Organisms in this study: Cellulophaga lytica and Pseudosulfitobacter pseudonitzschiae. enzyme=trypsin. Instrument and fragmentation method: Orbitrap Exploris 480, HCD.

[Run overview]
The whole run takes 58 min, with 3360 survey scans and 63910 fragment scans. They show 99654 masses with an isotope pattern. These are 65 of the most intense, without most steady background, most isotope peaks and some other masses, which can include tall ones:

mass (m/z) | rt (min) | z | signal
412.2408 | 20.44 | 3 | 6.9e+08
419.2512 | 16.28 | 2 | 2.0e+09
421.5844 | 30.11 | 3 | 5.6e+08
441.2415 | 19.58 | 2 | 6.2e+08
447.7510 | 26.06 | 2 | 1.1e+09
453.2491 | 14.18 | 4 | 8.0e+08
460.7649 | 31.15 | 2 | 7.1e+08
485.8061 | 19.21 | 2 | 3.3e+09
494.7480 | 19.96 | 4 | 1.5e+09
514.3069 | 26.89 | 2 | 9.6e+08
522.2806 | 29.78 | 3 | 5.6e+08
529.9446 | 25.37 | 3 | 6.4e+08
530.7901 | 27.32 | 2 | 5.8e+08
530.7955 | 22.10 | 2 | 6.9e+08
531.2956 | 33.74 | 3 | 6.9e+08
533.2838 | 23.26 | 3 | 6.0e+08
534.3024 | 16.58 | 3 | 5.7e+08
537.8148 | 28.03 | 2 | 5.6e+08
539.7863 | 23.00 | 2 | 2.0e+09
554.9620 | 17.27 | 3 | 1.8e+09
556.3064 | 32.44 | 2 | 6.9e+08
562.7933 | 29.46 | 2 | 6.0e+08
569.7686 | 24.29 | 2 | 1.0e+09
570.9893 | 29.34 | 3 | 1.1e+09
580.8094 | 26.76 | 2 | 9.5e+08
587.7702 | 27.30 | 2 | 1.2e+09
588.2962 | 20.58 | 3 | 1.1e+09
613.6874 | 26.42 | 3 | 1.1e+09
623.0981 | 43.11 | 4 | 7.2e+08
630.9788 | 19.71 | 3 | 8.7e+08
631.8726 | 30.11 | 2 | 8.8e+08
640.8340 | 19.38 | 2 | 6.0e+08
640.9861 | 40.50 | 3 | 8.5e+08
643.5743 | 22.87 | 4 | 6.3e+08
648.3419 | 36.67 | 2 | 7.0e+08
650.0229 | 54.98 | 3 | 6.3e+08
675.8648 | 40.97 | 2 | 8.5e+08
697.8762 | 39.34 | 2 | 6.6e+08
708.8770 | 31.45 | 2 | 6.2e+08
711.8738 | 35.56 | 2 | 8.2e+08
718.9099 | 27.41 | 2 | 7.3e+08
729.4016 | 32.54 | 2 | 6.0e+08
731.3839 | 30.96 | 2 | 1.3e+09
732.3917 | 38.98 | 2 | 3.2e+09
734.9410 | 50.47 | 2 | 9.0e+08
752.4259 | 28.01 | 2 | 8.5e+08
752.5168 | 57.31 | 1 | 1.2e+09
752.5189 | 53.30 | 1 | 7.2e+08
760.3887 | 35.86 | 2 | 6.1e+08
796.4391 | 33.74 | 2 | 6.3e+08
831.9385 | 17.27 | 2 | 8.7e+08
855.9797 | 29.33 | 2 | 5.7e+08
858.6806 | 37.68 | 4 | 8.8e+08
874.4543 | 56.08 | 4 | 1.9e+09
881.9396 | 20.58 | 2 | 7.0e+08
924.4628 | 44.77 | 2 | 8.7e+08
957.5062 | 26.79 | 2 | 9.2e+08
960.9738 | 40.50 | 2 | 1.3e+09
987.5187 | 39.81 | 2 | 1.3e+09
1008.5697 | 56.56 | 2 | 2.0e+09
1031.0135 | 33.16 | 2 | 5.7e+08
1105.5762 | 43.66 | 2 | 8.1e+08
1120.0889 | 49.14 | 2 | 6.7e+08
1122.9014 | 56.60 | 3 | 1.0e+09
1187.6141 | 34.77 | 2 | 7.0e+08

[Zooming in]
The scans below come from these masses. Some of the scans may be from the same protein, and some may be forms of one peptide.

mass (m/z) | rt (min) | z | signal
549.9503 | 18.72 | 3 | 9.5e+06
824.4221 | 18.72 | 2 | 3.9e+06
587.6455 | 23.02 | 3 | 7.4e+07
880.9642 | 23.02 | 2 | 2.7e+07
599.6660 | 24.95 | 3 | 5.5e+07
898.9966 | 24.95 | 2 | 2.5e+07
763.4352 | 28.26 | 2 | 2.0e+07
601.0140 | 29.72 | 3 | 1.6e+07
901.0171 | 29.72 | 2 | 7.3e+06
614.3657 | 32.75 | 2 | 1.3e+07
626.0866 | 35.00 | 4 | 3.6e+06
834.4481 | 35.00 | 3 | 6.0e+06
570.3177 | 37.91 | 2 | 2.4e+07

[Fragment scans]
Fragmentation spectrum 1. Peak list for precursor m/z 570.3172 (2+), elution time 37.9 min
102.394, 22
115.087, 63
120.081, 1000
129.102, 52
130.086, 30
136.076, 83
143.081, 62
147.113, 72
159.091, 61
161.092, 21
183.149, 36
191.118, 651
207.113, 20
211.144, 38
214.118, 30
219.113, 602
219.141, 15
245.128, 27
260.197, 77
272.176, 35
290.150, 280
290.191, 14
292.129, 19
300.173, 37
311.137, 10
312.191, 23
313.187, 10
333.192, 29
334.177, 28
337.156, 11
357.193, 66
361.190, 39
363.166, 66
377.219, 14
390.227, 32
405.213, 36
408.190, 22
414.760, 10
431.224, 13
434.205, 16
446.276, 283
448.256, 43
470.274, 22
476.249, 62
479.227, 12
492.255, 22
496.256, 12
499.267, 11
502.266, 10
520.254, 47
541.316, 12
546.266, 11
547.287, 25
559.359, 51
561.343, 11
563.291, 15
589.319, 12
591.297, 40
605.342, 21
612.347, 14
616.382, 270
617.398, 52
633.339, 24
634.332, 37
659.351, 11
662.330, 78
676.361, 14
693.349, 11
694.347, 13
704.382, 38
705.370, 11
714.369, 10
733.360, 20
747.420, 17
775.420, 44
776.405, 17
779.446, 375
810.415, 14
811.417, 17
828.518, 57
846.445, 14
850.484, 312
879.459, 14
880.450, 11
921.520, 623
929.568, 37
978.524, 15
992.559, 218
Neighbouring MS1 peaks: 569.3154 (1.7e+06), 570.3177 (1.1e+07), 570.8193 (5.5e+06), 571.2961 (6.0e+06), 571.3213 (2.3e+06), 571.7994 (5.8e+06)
What each peak is: 147.113 [y1 +K], 260.197 [y2 +L], 446.276 [y3 +W], 559.359 [y4 +I], 616.382 [y5 +G], 779.446 [y6 +Y], 390.227 [y6^2+], 850.484 [y7 +A], 921.520 [y8 +A], 992.559 [y9 +A], 219.113 [b2 +FA], 290.150 [b3 +A], 361.190 [b4 +A], 129.102 [y1-H2O], 130.086 [y1-NH3], 191.118 [a2], 333.192 [a4], 115.087 [internal-AA-CO], 143.081 [internal-AA], 214.118 [internal-AAA], 272.176 [internal-IW-CO], 292.129 [internal-AYG], 300.173 [internal-IW], 334.177 [internal-YGI], 357.193 [internal-GIW], 363.166 [internal-AAYG], 405.213 [internal-AYGI], 470.274 [internal-GIWL], 520.254 [internal-YGIW], 120.081 [imm F], 136.076 [imm Y], 159.091 [imm W]
Call: FAAAYGIWLK (0.99)
Protein: Phosphoglucosamine mutase (Celly_2816, F0RBI3)

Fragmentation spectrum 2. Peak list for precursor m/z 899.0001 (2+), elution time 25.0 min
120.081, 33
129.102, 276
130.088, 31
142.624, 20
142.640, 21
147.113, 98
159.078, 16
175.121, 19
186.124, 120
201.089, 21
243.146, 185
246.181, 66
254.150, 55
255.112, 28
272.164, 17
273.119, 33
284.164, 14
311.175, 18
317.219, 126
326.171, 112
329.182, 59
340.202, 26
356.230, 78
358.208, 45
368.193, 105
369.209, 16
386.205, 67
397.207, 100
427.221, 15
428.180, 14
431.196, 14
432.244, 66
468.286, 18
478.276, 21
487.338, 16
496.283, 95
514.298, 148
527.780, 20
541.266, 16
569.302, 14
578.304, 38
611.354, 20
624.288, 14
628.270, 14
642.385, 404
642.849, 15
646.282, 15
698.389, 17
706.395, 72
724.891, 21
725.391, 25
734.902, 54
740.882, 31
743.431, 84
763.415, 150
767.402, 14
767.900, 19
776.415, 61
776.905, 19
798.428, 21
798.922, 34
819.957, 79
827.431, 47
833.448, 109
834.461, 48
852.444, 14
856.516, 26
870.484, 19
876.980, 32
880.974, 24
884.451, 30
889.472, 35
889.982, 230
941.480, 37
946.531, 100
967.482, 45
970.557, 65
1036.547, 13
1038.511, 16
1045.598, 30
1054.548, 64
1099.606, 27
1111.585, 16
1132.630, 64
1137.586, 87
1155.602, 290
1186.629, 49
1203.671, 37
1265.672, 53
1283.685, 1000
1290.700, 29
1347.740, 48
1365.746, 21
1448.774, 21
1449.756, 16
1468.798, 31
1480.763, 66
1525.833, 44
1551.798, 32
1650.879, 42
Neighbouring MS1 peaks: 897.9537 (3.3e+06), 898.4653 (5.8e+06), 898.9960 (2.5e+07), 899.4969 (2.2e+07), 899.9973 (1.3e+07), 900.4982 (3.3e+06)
What each peak is: 147.113 [y1 +K], 246.181 [y2 +V], 317.219 [y3 +A], 432.244 [y4 +D], 642.385 [y6 +PL], 743.431 [y7 +T], 856.516 [y8 +L], 970.557 [y9 +N], 1099.606 [y10 +E], 1186.629 [y11 +S], 1283.685 [y12 +P], 706.395 [y13^2+ +K], 1468.798 [y14 +G], 734.902 [y14^2+], 1525.833 [y15 +G], 763.415 [y15^2+], 819.957 [y16^2+ +I], 870.484 [y17^2+ +T], 159.078 [b2 +GT], 272.164 [b3 +I], 329.182 [b4 +G], 386.205 [b5 +G], 514.298 [b6 +K], 611.354 [b7 +P], 698.389 [b8 +S], 827.431 [b9 +E], 941.480 [b10 +N], 1054.548 [b11 +L], 527.780 [b11^2+], 1155.602 [b12 +T], 578.304 [b12^2+], 1365.746 [b14 +PL], 1480.763 [b15 +D], 740.882 [b15^2+], 1551.798 [b16 +A], 776.415 [b16^2+], 1650.879 [b17 +V], 129.102 [y1-H2O], 130.088 [y1-NH3], 1265.672 [y12-H2O], 254.150 [b3-H2O], 311.175 [b4-H2O], 368.193 [b5-H2O], 496.283 [b6-H2O], 1036.547 [b11-H2O], 1137.586 [b12-H2O], 569.302 [b12-H2O^2+], 1347.740 [b14-H2O], 767.402 [b16-H2O^2+], 767.900 [b16-NH3^2+], 358.208 [a5], 889.982 [precursor-H2O^2+], 186.124 [internal-GK], 243.146 [internal-GGK], 326.171 [internal-PLD], 356.230 [internal-IGGK], 397.207 [internal-PLDA], 427.221 [internal-TPLD], 428.180 [internal-PSEN], 541.266 [internal-PSENL]
Call: GTIGGKPSENLTPLDAVK (0.90)
Protein: Phosphoglucosamine mutase (Celly_2816, F0RBI3)
Looks chimeric with: EAFTGSASVIGSSDLAKR/2 at m/z 898.47, with 201.089 [b2], 487.338 [y4], 833.448 [y8], 946.531 [y9], 1045.598 [y10], 1132.630 [y11], 1203.671 [y12], 1290.700 [y13], 1448.774 [y15]

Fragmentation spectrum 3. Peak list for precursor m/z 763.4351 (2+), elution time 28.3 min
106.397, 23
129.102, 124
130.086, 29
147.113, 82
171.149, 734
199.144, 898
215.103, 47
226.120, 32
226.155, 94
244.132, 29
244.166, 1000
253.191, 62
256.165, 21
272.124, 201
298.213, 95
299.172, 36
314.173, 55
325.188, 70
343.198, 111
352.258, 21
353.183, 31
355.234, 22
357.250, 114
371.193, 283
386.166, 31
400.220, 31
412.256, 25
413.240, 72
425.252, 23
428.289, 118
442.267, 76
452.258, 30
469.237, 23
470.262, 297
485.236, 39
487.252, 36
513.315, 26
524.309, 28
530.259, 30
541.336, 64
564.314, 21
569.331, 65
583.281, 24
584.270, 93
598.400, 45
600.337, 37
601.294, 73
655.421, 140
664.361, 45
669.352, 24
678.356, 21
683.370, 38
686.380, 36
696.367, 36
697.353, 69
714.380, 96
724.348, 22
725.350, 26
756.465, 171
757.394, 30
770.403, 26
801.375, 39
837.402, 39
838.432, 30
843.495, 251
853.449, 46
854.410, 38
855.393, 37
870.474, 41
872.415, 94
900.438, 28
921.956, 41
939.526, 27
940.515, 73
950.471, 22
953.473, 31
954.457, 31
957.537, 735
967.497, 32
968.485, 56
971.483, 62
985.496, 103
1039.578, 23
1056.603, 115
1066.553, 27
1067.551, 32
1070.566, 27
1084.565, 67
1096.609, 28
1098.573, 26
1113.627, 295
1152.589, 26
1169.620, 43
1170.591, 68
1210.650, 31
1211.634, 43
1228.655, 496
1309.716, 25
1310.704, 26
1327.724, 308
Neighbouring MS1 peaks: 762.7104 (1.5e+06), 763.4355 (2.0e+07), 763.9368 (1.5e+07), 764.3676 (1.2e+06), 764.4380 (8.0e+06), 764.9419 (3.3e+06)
What each peak is: 147.113 [y1 +K], 244.166 [y2 +P], 357.250 [y3 +I], 428.289 [y4 +A], 655.421 [y7 +GGI], 756.465 [y8 +T], 843.495 [y9 +S], 957.537 [y10 +N], 1056.603 [y11 +V], 1113.627 [y12 +G], 1228.655 [y13 +D], 1327.724 [y14 +V], 664.361 [y14^2+], 199.144 [b2 +VV], 298.213 [b3 +V], 413.240 [b4 +D], 470.262 [b5 +G], 569.331 [b6 +V], 683.370 [b7 +N], 770.403 [b8 +S], 985.496 [b11 +TGG], 1098.573 [b12 +I], 1169.620 [b13 +A], 129.102 [y1-H2O], 130.086 [y1-NH3], 226.155 [y2-H2O], 939.526 [y10-H2O], 940.515 [y10-NH3], 1039.578 [y11-NH3], 1096.609 [y12-NH3], 1210.650 [y13-H2O], 1211.634 [y13-NH3], 1309.716 [y14-H2O], 1310.704 [y14-NH3], 853.449 [b9-H2O], 1152.589 [b13-NH3], 171.149 [a2], 442.267 [a5], 541.336 [a6], 215.103 [internal-VD], 272.124 [internal-VDG], 299.172 [internal-GGIA], 314.173 [internal-VVD], 355.234 [internal-GIAI], 371.193 [internal-VVDG], 386.166 [internal-DGVN]
Call: VVVDGVNSTGGIAIPK (0.99)
Protein: Phosphoglucosamine mutase (Celly_2816, F0RBI3)

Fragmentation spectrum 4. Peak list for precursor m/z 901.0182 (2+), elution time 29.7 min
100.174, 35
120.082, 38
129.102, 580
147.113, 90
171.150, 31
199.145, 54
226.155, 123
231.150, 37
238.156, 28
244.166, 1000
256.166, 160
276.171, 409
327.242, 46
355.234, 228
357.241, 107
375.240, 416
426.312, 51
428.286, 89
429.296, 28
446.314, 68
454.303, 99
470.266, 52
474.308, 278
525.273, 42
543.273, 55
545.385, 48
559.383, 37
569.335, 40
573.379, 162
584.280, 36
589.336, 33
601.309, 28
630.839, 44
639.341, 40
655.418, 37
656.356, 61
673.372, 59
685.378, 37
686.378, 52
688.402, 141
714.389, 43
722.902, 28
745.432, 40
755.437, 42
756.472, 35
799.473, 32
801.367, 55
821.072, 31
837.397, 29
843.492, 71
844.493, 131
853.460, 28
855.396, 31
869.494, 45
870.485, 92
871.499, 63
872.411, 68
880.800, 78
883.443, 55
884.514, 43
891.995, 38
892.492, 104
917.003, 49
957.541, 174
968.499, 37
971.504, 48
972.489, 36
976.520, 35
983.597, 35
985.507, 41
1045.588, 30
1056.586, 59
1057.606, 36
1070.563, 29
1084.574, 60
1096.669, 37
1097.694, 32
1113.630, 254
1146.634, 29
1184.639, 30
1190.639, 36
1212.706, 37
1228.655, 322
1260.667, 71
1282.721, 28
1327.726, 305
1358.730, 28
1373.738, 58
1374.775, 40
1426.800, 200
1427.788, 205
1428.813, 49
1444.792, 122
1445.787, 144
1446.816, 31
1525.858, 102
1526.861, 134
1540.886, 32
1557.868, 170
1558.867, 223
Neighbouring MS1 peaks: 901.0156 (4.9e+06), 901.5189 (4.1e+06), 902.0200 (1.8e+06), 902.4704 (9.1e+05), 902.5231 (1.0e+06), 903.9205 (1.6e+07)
Relative to scan 3, the neutral mass is about 275.17 Da heavier. The peaks in common include scan 3's y7, y8, y9, y10, y11, y12, y13 and y14. Moved by the same mass: scan 3's b2 to 474.308 (b4 here), b3 to 573.379 (b5 here), b4 to 688.402 (b6 here), b5 to 745.432 (b7 here), b6 to 844.493 (b8 here).
What each peak is: 147.113 [y1 +K], 244.166 [y2 +P], 428.286 [y4 +AI], 655.418 [y7 +GGI], 756.472 [y8 +T], 843.492 [y9 +S], 957.541 [y10 +N], 1056.586 [y11 +V], 1113.630 [y12 +G], 1228.655 [y13 +D], 1327.726 [y14 +V], 1426.800 [y15 +V], 1525.858 [y16 +V], 276.171 [b2 +FK], 375.240 [b3 +V], 474.308 [b4 +V], 573.379 [b5 +V], 688.402 [b6 +D], 745.432 [b7 +G], 844.493 [b8 +V], 1045.588 [b10 +NS], 1146.634 [b11 +T], 1260.667 [b13 +GG], 630.839 [b13^2+], 1373.738 [b14 +I], 1444.792 [b15 +A], 722.902 [b15^2+], 1557.868 [b16 +I], 129.102 [y1-H2O], 226.155 [y2-H2O], 470.266 [y10-H2O^2+], 714.389 [b15-NH3^2+], 446.314 [a4], 545.385 [a5], 891.995 [precursor-H2O^2+], 892.492 [precursor-NH3^2+], 171.150 [internal-VV-CO], 199.145 [internal-VV], 327.242 [internal-KVV], 355.234 [internal-GIAI], 120.082 [imm F], 1445.787 [b15 iso1], 1526.861 [y16 iso1], 1558.867 [b16 iso1]
Call: FKVVVDGVNSTGGIAIPK (0.99)
Protein: Phosphoglucosamine mutase (Celly_2816, F0RBI3)

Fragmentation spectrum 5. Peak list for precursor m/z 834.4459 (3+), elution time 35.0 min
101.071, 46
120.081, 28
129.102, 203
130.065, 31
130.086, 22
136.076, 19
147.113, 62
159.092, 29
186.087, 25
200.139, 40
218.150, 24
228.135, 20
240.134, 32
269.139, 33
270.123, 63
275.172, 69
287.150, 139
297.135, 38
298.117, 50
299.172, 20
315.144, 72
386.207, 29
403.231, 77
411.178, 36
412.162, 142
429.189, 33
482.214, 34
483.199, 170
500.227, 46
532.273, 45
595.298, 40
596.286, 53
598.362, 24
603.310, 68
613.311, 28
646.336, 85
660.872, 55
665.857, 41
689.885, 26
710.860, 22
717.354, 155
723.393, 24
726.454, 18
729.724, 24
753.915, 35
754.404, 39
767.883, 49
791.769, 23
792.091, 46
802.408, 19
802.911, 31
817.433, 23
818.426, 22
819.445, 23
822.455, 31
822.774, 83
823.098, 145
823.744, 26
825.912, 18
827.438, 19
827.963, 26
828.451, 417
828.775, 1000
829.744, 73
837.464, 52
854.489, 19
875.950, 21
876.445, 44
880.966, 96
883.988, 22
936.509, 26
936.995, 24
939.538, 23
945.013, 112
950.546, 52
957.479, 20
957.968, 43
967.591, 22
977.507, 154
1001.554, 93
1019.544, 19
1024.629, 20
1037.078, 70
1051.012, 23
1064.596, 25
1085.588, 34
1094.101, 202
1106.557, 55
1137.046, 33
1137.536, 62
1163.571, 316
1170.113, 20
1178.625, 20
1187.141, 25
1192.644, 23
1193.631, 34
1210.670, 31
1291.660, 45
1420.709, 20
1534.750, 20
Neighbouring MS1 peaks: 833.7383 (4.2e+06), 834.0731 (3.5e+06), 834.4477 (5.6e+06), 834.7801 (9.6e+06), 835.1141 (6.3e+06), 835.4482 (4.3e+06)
What each peak is: 147.113 [y1 +K], 218.150 [y2 +A], 275.172 [y3 +G], 403.231 [y4 +Q], 532.273 [y5 +E], 603.310 [y6 +A], 717.354 [y7 +N], 977.507 [y9 +FL], 1106.557 [y10 +E], 1163.571 [y11 +G], 1291.660 [y12 +K], 646.336 [y12^2+], 1420.709 [y13 +E], 710.860 [y13^2+], 1534.750 [y14 +N], 767.883 [y14^2+], 880.966 [y16^2+ +LL], 945.013 [y17^2+ +K], 1001.554 [y18^2+ +L], 1037.078 [y19^2+ +A], 1094.101 [y20^2+ +N], 1187.141 [y21^2+ +W], 315.144 [b2 +QW], 429.189 [b3 +N], 500.227 [b4 +A], 613.311 [b5 +L], 854.489 [b7 +KL], 1210.670 [b10 +LNE], 129.102 [y1-H2O], 130.086 [y1-NH3], 200.139 [y2-H2O], 386.207 [y4-NH3], 1085.588 [y20-NH3^2+], 1178.625 [y21-NH3^2+], 297.135 [b2-H2O], 298.117 [b2-NH3], 411.178 [b3-H2O], 412.162 [b3-NH3], 482.214 [b4-H2O], 483.199 [b4-NH3], 595.298 [b5-H2O], 596.286 [b5-NH3], 723.393 [b6-H2O], 837.464 [b7-NH3], 950.546 [b8-NH3], 1064.596 [b9-NH3], 1192.644 [b10-H2O], 1193.631 [b10-NH3], 660.872 [b11-H2O^2+], 689.885 [b12-NH3^2+], 753.915 [b13-H2O^2+], 754.404 [b13-NH3^2+], 827.438 [b14-H2O^2+], 883.988 [b15-H2O^2+], 101.071 [a1], 287.150 [a2], 828.775 [precursor-NH3^3+], 186.087 [internal-NA], 228.135 [internal-LN], 299.172 [internal-NAL], 120.081 [imm F], 159.092 [imm W]
Call: QWNALKLLNEKGEFLNAEQGAK (0.99)
Protein: Phosphoglucosamine mutase (Celly_2816, F0RBI3)

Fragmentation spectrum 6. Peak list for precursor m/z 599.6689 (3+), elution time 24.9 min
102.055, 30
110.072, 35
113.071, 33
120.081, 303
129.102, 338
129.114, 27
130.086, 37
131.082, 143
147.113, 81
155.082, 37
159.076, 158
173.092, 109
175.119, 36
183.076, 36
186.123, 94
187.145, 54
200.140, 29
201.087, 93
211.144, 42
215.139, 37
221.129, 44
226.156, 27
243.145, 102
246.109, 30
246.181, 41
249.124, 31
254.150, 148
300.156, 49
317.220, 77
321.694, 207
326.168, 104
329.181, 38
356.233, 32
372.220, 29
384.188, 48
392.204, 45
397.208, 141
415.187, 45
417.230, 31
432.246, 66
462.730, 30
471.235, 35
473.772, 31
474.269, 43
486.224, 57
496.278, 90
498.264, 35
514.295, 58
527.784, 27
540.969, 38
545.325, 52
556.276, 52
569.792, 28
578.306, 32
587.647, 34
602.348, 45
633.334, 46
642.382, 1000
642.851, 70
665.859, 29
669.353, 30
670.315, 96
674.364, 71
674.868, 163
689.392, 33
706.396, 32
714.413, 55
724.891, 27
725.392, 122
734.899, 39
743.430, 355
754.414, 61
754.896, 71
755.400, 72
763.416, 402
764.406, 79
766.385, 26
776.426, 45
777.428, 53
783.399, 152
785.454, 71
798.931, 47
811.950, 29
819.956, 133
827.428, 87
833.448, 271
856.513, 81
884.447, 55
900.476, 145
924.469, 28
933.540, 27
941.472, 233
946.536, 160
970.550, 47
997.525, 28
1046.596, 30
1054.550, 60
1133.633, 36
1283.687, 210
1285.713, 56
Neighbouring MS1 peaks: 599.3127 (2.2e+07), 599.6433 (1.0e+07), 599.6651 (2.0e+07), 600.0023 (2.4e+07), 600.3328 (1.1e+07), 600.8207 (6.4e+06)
The same neutral mass as scan 2, in a different charge state and at about the same time. The peaks in common include scan 2's y7, y8, y9, y12, y13^2+, y14^2+, y15^2+ and y16^2+.
What each peak is: 147.113 [y1 +K], 246.181 [y2 +V], 317.220 [y3 +A], 432.246 [y4 +D], 545.325 [y5 +L], 642.382 [y6 +P], 321.694 [y6^2+], 743.430 [y7 +T], 372.220 [y7^2+], 856.513 [y8 +L], 970.550 [y9 +N], 1283.687 [y12 +PSE], 706.396 [y13^2+ +K], 734.899 [y14^2+ +G], 763.416 [y15^2+ +G], 819.956 [y16^2+ +I], 159.076 [b2 +GT], 329.181 [b4 +IG], 514.295 [b6 +GK], 827.428 [b9 +PSE], 941.472 [b10 +N], 471.235 [b10^2+], 1054.550 [b11 +L], 527.784 [b11^2+], 578.306 [b12^2+ +T], 129.102 [y1-H2O], 130.086 [y1-NH3], 633.334 [y12-H2O^2+], 754.414 [y15-H2O^2+], 754.896 [y15-NH3^2+], 254.150 [b3-H2O], 496.278 [b6-H2O], 462.730 [b10-NH3^2+], 569.792 [b12-NH3^2+], 674.364 [b14-H2O^2+], 674.868 [b14-NH3^2+], 131.082 [a2], 186.123 [internal-GK], 187.145 [internal-TI-CO], 211.144 [internal-PL], 215.139 [internal-TI], 226.156 [internal-KP], 243.145 [internal-GGK], 300.156 [internal-LDA], 326.168 [internal-PLD], 397.208 [internal-PLDA], 102.055 [imm E], 755.400 [y15-NH3^2+ iso1]
Call: GTIGGKPSENLTPLDAVK (0.90)
Protein: Phosphoglucosamine mutase (Celly_2816, F0RBI3)
Looks chimeric with: EAFTGSASVIGSSDLAKR/3 at m/z 599.31, with 175.119 [y1], 201.087 [b2], 689.392 [y6], 776.426 [y7], 833.448 [y8], 946.536 [y9]

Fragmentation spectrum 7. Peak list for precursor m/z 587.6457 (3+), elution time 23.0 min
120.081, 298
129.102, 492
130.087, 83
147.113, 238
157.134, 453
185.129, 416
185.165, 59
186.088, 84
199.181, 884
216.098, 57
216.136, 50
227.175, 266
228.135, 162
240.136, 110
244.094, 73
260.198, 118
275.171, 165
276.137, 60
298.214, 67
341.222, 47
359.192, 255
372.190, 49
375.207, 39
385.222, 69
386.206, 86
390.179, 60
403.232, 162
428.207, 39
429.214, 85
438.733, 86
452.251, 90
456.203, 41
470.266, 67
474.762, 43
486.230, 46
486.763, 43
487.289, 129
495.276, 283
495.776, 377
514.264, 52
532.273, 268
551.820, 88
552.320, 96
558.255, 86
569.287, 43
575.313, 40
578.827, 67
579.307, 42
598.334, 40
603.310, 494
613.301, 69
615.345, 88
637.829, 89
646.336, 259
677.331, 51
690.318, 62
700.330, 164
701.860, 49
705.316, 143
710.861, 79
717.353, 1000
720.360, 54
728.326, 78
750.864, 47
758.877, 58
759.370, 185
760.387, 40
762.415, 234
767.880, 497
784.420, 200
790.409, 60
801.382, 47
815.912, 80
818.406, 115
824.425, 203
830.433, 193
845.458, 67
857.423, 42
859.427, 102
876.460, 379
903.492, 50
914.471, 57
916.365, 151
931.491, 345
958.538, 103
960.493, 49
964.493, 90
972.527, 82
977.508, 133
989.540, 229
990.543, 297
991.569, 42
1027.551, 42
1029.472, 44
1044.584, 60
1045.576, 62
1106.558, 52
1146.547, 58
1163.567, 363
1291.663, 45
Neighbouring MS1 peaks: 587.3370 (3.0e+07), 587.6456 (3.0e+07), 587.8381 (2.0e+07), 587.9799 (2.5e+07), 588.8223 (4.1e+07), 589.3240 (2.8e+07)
Relative to scan 5, this peptide measures about 740.40 Da lighter. Shared peaks include scan 5's y7, y9, y10, y11, y12, y12^2+, y13^2+ and y14^2+. Moved by the same mass: that scan's b10 to 470.266 (b4 here).
What each peak is: 147.113 [y1 +K], 275.171 [y3 +GA], 403.232 [y4 +Q], 532.273 [y5 +E], 603.310 [y6 +A], 717.353 [y7 +N], 830.433 [y8 +L], 977.508 [y9 +F], 1106.558 [y10 +E], 1163.567 [y11 +G], 1291.663 [y12 +K], 646.336 [y12^2+], 710.861 [y13^2+ +E], 767.880 [y14^2+ +N], 824.425 [y15^2+ +L], 227.175 [b2 +LL], 341.222 [b3 +N], 470.266 [b4 +E], 784.420 [b7 +KGE], 931.491 [b8 +F], 1044.584 [b9 +L], 129.102 [y1-H2O], 130.087 [y1-NH3], 385.222 [y4-H2O], 386.206 [y4-NH3], 514.264 [y5-H2O], 700.330 [y7-NH3], 960.493 [y9-NH3], 1146.547 [y11-NH3], 637.829 [y12-NH3^2+], 701.860 [y13-H2O^2+], 758.877 [y14-H2O^2+], 759.370 [y14-NH3^2+], 815.912 [y15-NH3^2+], 452.251 [b4-H2O], 914.471 [b8-NH3], 1027.551 [b9-NH3], 199.181 [a2], 903.492 [a8], 186.088 [internal-NA], 216.098 [internal-NE-CO], 228.135 [internal-LN], 244.094 [internal-NE], 372.190 [internal-NEK], 120.081 [imm F]
Call: LLNEKGEFLNAEQGAK (0.99)
Protein: Phosphoglucosamine mutase (Celly_2816, F0RBI3)
Looks chimeric with: ALLNFQKPDK/2 at m/z 587.34, with 185.129 [b2], 298.214 [b3], 359.192 [y3], 487.289 [y4], 615.345 [y5], 762.415 [y6], 876.460 [y7], 989.540 [y8]

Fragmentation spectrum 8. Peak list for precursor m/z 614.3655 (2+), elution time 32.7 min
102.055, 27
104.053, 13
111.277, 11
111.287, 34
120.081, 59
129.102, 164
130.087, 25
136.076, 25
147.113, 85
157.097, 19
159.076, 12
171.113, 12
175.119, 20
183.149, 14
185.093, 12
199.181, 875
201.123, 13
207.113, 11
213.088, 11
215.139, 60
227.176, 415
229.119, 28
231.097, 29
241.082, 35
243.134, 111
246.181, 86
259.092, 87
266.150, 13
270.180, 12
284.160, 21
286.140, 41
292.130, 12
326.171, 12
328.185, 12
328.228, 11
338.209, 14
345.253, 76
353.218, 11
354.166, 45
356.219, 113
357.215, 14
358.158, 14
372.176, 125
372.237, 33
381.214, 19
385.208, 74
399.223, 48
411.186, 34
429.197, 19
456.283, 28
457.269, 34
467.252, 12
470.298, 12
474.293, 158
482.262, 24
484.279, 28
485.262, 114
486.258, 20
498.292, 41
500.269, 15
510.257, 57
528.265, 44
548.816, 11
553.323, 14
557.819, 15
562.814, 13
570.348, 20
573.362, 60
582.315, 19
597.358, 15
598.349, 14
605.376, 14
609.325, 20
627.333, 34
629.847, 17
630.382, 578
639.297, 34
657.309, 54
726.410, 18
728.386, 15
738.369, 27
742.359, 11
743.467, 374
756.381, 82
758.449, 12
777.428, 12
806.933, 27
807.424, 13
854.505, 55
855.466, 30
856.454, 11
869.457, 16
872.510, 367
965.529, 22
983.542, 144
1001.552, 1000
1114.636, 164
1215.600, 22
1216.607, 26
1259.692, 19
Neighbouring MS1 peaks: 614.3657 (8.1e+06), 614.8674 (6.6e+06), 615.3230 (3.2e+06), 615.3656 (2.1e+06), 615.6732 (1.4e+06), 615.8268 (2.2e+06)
What each peak is: 147.113 [y1 +K], 246.181 [y2 +V], 345.253 [y3 +V], 474.293 [y4 +E], 573.362 [y5 +V], 630.382 [y6 +G], 743.467 [y7 +L], 372.237 [y7^2+], 872.510 [y8 +E], 1001.552 [y9 +E], 1114.636 [y10 +L], 557.819 [y10^2+], 227.176 [b2 +LL], 356.219 [b3 +E], 485.262 [b4 +E], 598.349 [b5 +L], 129.102 [y1-H2O], 130.087 [y1-NH3], 456.283 [y4-H2O], 457.269 [y4-NH3], 854.505 [y8-H2O], 983.542 [y9-H2O], 548.816 [y10-H2O^2+], 338.209 [b3-H2O], 467.252 [b4-H2O], 199.181 [a2], 570.348 [a5], 157.097 [internal-GV], 171.113 [internal-LG], 201.123 [internal-VE-CO], 215.139 [internal-LE-CO], 229.119 [internal-VE], 231.097 [internal-EE-CO], 241.082 [internal-EE-H2O], 243.134 [internal-LE], 259.092 [internal-EE], 270.180 [internal-LGV], 286.140 [internal-GVE], 328.185 [internal-VEV], 354.166 [internal-LEE-H2O], 372.176 [internal-LEE], 385.208 [internal-GVEV], 399.223 [internal-ELGV], 429.197 [internal-EELG], 102.055 [imm E]
Call: LLEELGVEVVK (0.99)
Protein: Phosphoglucosamine mutase (Celly_2816, F0RBI3)

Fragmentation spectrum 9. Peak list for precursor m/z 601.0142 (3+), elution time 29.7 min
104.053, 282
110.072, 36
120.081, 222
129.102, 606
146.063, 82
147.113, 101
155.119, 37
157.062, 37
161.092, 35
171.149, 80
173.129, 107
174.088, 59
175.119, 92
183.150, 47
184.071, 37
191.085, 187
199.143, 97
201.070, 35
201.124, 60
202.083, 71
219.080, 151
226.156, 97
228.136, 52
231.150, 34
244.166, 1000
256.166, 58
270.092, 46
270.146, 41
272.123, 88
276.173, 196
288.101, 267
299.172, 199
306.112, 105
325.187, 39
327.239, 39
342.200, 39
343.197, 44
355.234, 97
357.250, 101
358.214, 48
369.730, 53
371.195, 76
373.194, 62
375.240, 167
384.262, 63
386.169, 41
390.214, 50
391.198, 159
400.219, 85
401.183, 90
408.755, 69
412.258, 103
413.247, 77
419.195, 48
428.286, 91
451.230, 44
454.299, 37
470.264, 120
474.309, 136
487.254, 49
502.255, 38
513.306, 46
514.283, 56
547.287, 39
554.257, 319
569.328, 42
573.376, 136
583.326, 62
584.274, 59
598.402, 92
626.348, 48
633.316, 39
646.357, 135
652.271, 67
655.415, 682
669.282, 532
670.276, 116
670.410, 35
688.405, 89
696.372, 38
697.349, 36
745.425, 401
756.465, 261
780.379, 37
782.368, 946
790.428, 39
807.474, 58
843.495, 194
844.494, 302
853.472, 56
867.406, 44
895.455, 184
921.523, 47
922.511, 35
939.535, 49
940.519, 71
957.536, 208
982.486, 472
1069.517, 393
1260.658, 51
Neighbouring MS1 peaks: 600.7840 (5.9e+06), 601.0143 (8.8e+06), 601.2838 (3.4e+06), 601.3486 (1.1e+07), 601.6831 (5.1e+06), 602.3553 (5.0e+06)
Same neutral mass as scan 4, in a different charge state and at about the same time. The peaks in common include scan 4's b13, y1, y2, y4, y7, y8, y9 and y10.
What each peak is: 147.113 [y1 +K], 244.166 [y2 +P], 357.250 [y3 +I], 428.286 [y4 +A], 655.415 [y7 +GGI], 756.465 [y8 +T], 843.495 [y9 +S], 957.536 [y10 +N], 276.173 [b2 +FK], 375.240 [b3 +V], 474.309 [b4 +V], 573.376 [b5 +V], 688.405 [b6 +D], 745.425 [b7 +G], 844.494 [b8 +V], 1260.658 [b13], 129.102 [y1-H2O], 226.156 [y2-H2O], 369.730 [y8-H2O^2+], 413.247 [y9-H2O^2+], 939.535 [y10-H2O], 470.264 [y10-H2O^2+], 358.214 [b3-NH3], 940.519 [b9-H2O], 514.283 [b10-H2O^2+], 228.136 [internal-GGI], 272.123 [internal-VDG], 299.172 [internal-GGIA], 327.239 [internal-KVV], 355.234 [internal-GIAI], 371.195 [internal-VVDG], 386.169 [internal-DGVN], 120.081 [imm F]
Call: FKVVVDGVNSTGGIAIPK (0.99)
Protein: Phosphoglucosamine mutase (Celly_2816, F0RBI3)
Looks chimeric with: MSSILDYTDR/2 at m/z 600.78, with 175.119 [y1], 219.080 [b2], 306.112 [b3], 419.195 [b4], 554.257 [y4], 669.282 [y5], 782.368 [y6], 895.455 [y7], 982.486 [y8], 1069.517 [y9]

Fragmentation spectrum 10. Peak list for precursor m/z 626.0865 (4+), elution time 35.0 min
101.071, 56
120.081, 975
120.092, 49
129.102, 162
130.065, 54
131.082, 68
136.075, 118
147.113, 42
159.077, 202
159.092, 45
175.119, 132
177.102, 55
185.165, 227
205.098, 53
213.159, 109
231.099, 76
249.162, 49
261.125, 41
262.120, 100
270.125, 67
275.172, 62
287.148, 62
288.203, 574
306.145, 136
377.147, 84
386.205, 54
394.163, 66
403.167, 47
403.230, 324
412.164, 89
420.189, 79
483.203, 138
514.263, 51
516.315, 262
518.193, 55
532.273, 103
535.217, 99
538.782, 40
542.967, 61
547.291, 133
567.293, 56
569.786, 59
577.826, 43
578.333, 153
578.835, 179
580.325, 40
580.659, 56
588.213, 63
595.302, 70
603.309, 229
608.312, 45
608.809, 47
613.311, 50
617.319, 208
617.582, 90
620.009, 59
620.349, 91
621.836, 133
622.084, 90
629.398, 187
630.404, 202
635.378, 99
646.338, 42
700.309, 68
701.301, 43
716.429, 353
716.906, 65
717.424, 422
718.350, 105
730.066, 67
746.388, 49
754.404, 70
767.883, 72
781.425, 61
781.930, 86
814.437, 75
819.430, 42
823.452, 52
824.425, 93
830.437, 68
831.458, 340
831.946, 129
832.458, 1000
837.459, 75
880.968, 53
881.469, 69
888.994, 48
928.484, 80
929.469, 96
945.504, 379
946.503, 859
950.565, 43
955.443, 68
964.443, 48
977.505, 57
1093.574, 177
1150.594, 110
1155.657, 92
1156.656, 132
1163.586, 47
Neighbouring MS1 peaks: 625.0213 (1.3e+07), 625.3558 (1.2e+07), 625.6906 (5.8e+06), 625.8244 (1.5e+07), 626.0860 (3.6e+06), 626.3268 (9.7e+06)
The same neutral mass as scan 5, in a different charge state and at about the same time. Recurring here: that scan's y4, y5, y6, y9, y11, y12^2+, y14^2+ and y16^2+.
What each peak is: 147.113 [y1 +K], 275.172 [y3 +GA], 403.230 [y4 +Q], 532.273 [y5 +E], 603.309 [y6 +A], 830.437 [y8 +LN], 977.505 [y9 +F], 1163.586 [y11 +GE], 646.338 [y12^2+ +K], 767.883 [y14^2+ +NE], 824.425 [y15^2+ +L], 880.968 [y16^2+ +L], 613.311 [b5], 129.102 [y1-H2O], 386.205 [y4-NH3], 514.263 [y5-H2O], 412.164 [b3-NH3], 483.203 [b4-NH3], 595.302 [b5-H2O], 837.459 [b7-NH3], 950.565 [b8-NH3], 754.404 [b13-NH3^2+], 101.071 [a1], 287.148 [a2], 621.836 [precursor-NH3^4+], 120.081 [imm F], 159.092 [imm W], 622.084 [precursor-NH3^4+ iso1], 881.469 [y16^2+ iso1]
Call: QWNALKLLNEKGEFLNAEQGAK (0.99)
Protein: Phosphoglucosamine mutase (Celly_2816, F0RBI3)

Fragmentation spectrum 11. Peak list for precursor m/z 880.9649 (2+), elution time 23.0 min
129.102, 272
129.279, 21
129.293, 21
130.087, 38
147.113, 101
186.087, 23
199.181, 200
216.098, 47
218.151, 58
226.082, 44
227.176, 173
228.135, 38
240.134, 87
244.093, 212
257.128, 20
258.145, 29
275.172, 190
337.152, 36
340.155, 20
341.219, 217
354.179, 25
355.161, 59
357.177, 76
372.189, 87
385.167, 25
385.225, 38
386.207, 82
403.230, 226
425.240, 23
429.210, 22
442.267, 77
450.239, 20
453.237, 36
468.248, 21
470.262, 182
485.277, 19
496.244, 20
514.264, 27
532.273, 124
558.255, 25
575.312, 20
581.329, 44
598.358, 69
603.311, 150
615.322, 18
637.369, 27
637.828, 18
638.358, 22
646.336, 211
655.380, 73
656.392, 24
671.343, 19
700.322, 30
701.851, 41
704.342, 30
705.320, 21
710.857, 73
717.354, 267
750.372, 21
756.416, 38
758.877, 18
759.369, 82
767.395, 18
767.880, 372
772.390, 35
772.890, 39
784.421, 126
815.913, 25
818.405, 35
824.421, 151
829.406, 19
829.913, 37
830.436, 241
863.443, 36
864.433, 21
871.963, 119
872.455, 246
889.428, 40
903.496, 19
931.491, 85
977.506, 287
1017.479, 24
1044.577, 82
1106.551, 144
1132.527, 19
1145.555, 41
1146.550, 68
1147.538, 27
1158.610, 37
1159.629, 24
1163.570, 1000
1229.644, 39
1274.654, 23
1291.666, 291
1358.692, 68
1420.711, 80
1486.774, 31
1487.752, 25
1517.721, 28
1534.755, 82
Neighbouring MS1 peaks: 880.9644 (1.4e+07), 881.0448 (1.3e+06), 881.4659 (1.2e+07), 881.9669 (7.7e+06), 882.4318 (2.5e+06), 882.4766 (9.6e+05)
Same neutral mass as scan 7, in a different charge state and at about the same time. Recurring here: that scan's y9, y10, y11, y12, y12^2+, y13^2+, y14^2+ and y15^2+.
What each peak is: 147.113 [y1 +K], 218.151 [y2 +A], 275.172 [y3 +G], 403.230 [y4 +Q], 532.273 [y5 +E], 603.311 [y6 +A], 717.354 [y7 +N], 830.436 [y8 +L], 977.506 [y9 +F], 1106.551 [y10 +E], 1163.570 [y11 +G], 1291.666 [y12 +K], 646.336 [y12^2+], 1420.711 [y13 +E], 710.857 [y13^2+], 1534.755 [y14 +N], 767.880 [y14^2+], 824.421 [y15^2+ +L], 227.176 [b2 +LL], 341.219 [b3 +N], 470.262 [b4 +E], 598.358 [b5 +K], 655.380 [b6 +G], 784.421 [b7 +E], 931.491 [b8 +F], 1044.577 [b9 +L], 1158.610 [b10 +N], 1229.644 [b11 +A], 1358.692 [b12 +E], 772.390 [b14^2+ +QG], 129.102 [y1-H2O], 130.087 [y1-NH3], 258.145 [y3-NH3], 386.207 [y4-NH3], 514.264 [y5-H2O], 700.322 [y7-NH3], 1145.555 [y11-H2O], 1146.550 [y11-NH3], 637.828 [y12-NH3^2+], 701.851 [y13-H2O^2+], 1517.721 [y14-NH3], 758.877 [y14-H2O^2+], 759.369 [y14-NH3^2+], 815.913 [y15-NH3^2+], 453.237 [b4-NH3], 581.329 [b5-NH3], 637.369 [b6-H2O], 638.358 [b6-NH3], 767.395 [b7-NH3], 671.343 [b12-NH3^2+], 199.181 [a2], 442.267 [a4], 903.496 [a8], 871.963 [precursor-H2O^2+], 872.455 [precursor-NH3^2+], 186.087 [internal-NA], 216.098 [internal-NE-CO], 226.082 [internal-NE-H2O], 228.135 [internal-LN], 244.093 [internal-NE], 354.179 [internal-NEK-H2O], 357.177 [internal-LNE], 372.189 [internal-NEK], 429.210 [internal-NEKG], 772.890 [b14^2+ iso1]
Call: LLNEKGEFLNAEQGAK (0.99)
Protein: Phosphoglucosamine mutase (Celly_2816, F0RBI3)

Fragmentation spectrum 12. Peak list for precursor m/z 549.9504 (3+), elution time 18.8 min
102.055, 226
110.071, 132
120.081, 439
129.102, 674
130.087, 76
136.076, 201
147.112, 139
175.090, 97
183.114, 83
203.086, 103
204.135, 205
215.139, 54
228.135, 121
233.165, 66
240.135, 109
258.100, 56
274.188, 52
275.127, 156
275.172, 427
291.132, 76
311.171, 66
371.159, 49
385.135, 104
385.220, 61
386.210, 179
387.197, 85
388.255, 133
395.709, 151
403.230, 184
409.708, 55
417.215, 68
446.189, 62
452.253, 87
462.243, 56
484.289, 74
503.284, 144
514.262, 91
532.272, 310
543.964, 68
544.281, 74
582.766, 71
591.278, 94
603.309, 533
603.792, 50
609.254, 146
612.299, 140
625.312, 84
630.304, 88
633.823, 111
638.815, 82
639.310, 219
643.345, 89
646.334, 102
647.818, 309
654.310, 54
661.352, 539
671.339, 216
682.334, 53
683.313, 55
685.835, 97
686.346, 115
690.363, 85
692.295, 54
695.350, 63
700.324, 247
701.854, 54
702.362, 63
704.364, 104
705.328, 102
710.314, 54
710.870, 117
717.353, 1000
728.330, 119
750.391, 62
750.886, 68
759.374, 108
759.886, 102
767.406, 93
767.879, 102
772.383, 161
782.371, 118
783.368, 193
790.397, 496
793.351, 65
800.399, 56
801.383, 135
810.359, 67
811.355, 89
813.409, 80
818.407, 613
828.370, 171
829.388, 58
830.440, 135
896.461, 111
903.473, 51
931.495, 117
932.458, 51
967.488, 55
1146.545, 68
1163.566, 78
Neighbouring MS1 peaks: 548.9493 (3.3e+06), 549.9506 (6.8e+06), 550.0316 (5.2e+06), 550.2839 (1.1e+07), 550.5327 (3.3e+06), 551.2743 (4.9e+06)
Compared with scan 11, this peptide measures about 113.09 Da lighter. The peaks in common include scan 11's y5, y6, y7, y8, y11, y12^2+, y13^2+ and y14^2+. Moved by the same mass: that scan's b3 to 228.135 (b2 here), b7 to 671.339 (b6 here), b8 to 818.407 (b7 here), b9 to 931.495 (b8 here).
What each peak is: 147.112 [y1 +K], 275.172 [y3 +GA], 403.230 [y4 +Q], 532.272 [y5 +E], 603.309 [y6 +A], 717.353 [y7 +N], 830.440 [y8 +L], 1163.566 [y11 +GEF], 646.334 [y12^2+ +K], 710.870 [y13^2+ +E], 767.879 [y14^2+ +N], 228.135 [b2 +LN], 671.339 [b6], 818.407 [b7 +F], 409.708 [b7^2+], 931.495 [b8 +L], 129.102 [y1-H2O], 130.087 [y1-NH3], 385.220 [y4-H2O], 386.210 [y4-NH3], 514.262 [y5-H2O], 700.324 [y7-NH3], 813.409 [y8-NH3], 1146.545 [y11-NH3], 701.854 [y13-H2O^2+], 759.374 [y14-NH3^2+], 654.310 [b6-NH3], 800.399 [b7-H2O], 801.383 [b7-NH3], 643.345 [a6], 544.281 [precursor-NH3^3+], 102.055 [imm E], 120.081 [imm F], 702.362 [y13-H2O^2+ iso1]
Call: LNEKGEFLNAEQGAK (0.99)
Protein: Phosphoglucosamine mutase (Celly_2816, F0RBI3)

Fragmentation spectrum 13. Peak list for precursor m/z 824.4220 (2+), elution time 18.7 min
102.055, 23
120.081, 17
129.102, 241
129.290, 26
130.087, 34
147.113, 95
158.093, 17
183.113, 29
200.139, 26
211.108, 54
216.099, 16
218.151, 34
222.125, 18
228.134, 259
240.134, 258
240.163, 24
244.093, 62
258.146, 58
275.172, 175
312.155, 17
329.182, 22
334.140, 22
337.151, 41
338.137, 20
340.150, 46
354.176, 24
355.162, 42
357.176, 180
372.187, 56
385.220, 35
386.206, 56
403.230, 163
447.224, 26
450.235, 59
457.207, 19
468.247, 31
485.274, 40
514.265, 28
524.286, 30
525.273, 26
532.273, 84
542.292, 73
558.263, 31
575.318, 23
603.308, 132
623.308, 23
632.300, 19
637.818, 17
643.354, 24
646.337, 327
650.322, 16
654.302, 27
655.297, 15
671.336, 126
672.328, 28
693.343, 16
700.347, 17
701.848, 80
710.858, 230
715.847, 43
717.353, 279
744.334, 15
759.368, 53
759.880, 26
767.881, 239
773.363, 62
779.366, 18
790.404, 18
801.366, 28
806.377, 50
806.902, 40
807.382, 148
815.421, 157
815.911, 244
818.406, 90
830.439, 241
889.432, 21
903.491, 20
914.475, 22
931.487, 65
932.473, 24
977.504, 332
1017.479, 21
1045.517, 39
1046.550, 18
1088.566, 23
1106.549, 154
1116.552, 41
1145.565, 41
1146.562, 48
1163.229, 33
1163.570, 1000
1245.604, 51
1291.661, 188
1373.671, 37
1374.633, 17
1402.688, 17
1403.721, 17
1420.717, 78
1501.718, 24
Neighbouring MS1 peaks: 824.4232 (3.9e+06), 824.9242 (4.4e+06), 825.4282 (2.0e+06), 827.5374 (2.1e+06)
The same neutral mass as scan 12, in a different charge state and at about the same time. Recurring here: scan 12's y5, y6, y7, y8, y11, y12^2+, y13^2+ and y14^2+.
What each peak is: 147.113 [y1 +K], 218.151 [y2 +A], 275.172 [y3 +G], 403.230 [y4 +Q], 532.273 [y5 +E], 603.308 [y6 +A], 717.353 [y7 +N], 830.439 [y8 +L], 977.504 [y9 +F], 1106.549 [y10 +E], 1163.570 [y11 +G], 1291.661 [y12 +K], 646.337 [y12^2+], 1420.717 [y13 +E], 710.858 [y13^2+], 767.881 [y14^2+ +N], 228.134 [b2 +LN], 357.176 [b3 +E], 485.274 [b4 +K], 542.292 [b5 +G], 671.336 [b6 +E], 818.406 [b7 +F], 931.487 [b8 +L], 1245.604 [b11 +NAE], 623.308 [b11^2+], 1373.671 [b12 +Q], 715.847 [b13^2+ +G], 1501.718 [b14 +A], 129.102 [y1-H2O], 130.087 [y1-NH3], 258.146 [y3-NH3], 385.220 [y4-H2O], 386.206 [y4-NH3], 514.265 [y5-H2O], 1145.565 [y11-H2O], 637.818 [y12-NH3^2+], 1402.688 [y13-H2O], 701.848 [y13-H2O^2+], 759.368 [y14-NH3^2+], 211.108 [b2-NH3], 340.150 [b3-NH3], 468.247 [b4-NH3], 524.286 [b5-H2O], 525.273 [b5-NH3], 654.302 [b6-NH3], 200.139 [a2], 329.182 [a3], 903.491 [a8], 815.421 [precursor-H2O^2+], 815.911 [precursor-NH3^2+], 216.099 [internal-NE-CO], 244.093 [internal-NE], 334.140 [internal-GEF], 354.176 [internal-NEK-H2O], 372.187 [internal-NEK], 447.224 [internal-GEFL], 102.055 [imm E], 120.081 [imm F], 1146.562 [y11-H2O iso1]
Call: LNEKGEFLNAEQGAK (0.99)
Protein: Phosphoglucosamine mutase (Celly_2816, F0RBI3)

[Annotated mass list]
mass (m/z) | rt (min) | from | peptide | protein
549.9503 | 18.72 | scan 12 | LNEKGEFLNAEQGAK | Phosphoglucosamine mutase (F0RBI3)
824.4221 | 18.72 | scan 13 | LNEKGEFLNAEQGAK | Phosphoglucosamine mutase (F0RBI3)
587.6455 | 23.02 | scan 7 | LLNEKGEFLNAEQGAK | Phosphoglucosamine mutase (F0RBI3)
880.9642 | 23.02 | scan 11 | LLNEKGEFLNAEQGAK | Phosphoglucosamine mutase (F0RBI3)
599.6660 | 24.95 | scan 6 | GTIGGKPSENLTPLDAVK | Phosphoglucosamine mutase (F0RBI3)
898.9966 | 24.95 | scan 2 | GTIGGKPSENLTPLDAVK | Phosphoglucosamine mutase (F0RBI3)
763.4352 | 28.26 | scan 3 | VVVDGVNSTGGIAIPK | Phosphoglucosamine mutase (F0RBI3)
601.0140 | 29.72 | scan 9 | FKVVVDGVNSTGGIAIPK | Phosphoglucosamine mutase (F0RBI3)
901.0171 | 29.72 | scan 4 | FKVVVDGVNSTGGIAIPK | Phosphoglucosamine mutase (F0RBI3)
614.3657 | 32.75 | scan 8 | LLEELGVEVVK | Phosphoglucosamine mutase (F0RBI3)
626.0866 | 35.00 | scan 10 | QWNALKLLNEKGEFLNAEQGAK | Phosphoglucosamine mutase (F0RBI3)
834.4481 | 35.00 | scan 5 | QWNALKLLNEKGEFLNAEQGAK | Phosphoglucosamine mutase (F0RBI3)
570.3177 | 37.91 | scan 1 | FAAAYGIWLK | Phosphoglucosamine mutase (F0RBI3)

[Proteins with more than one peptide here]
- Scans 1, 2, 3, 4, 5, 6, 7, 8, 9, 10, 11, 12 and 13: 8 peptides of Phosphoglucosamine mutase (Celly_2816, F0RBI3). These scans cover residues 12-39, 111-132 and 183-211 of its 462 residues.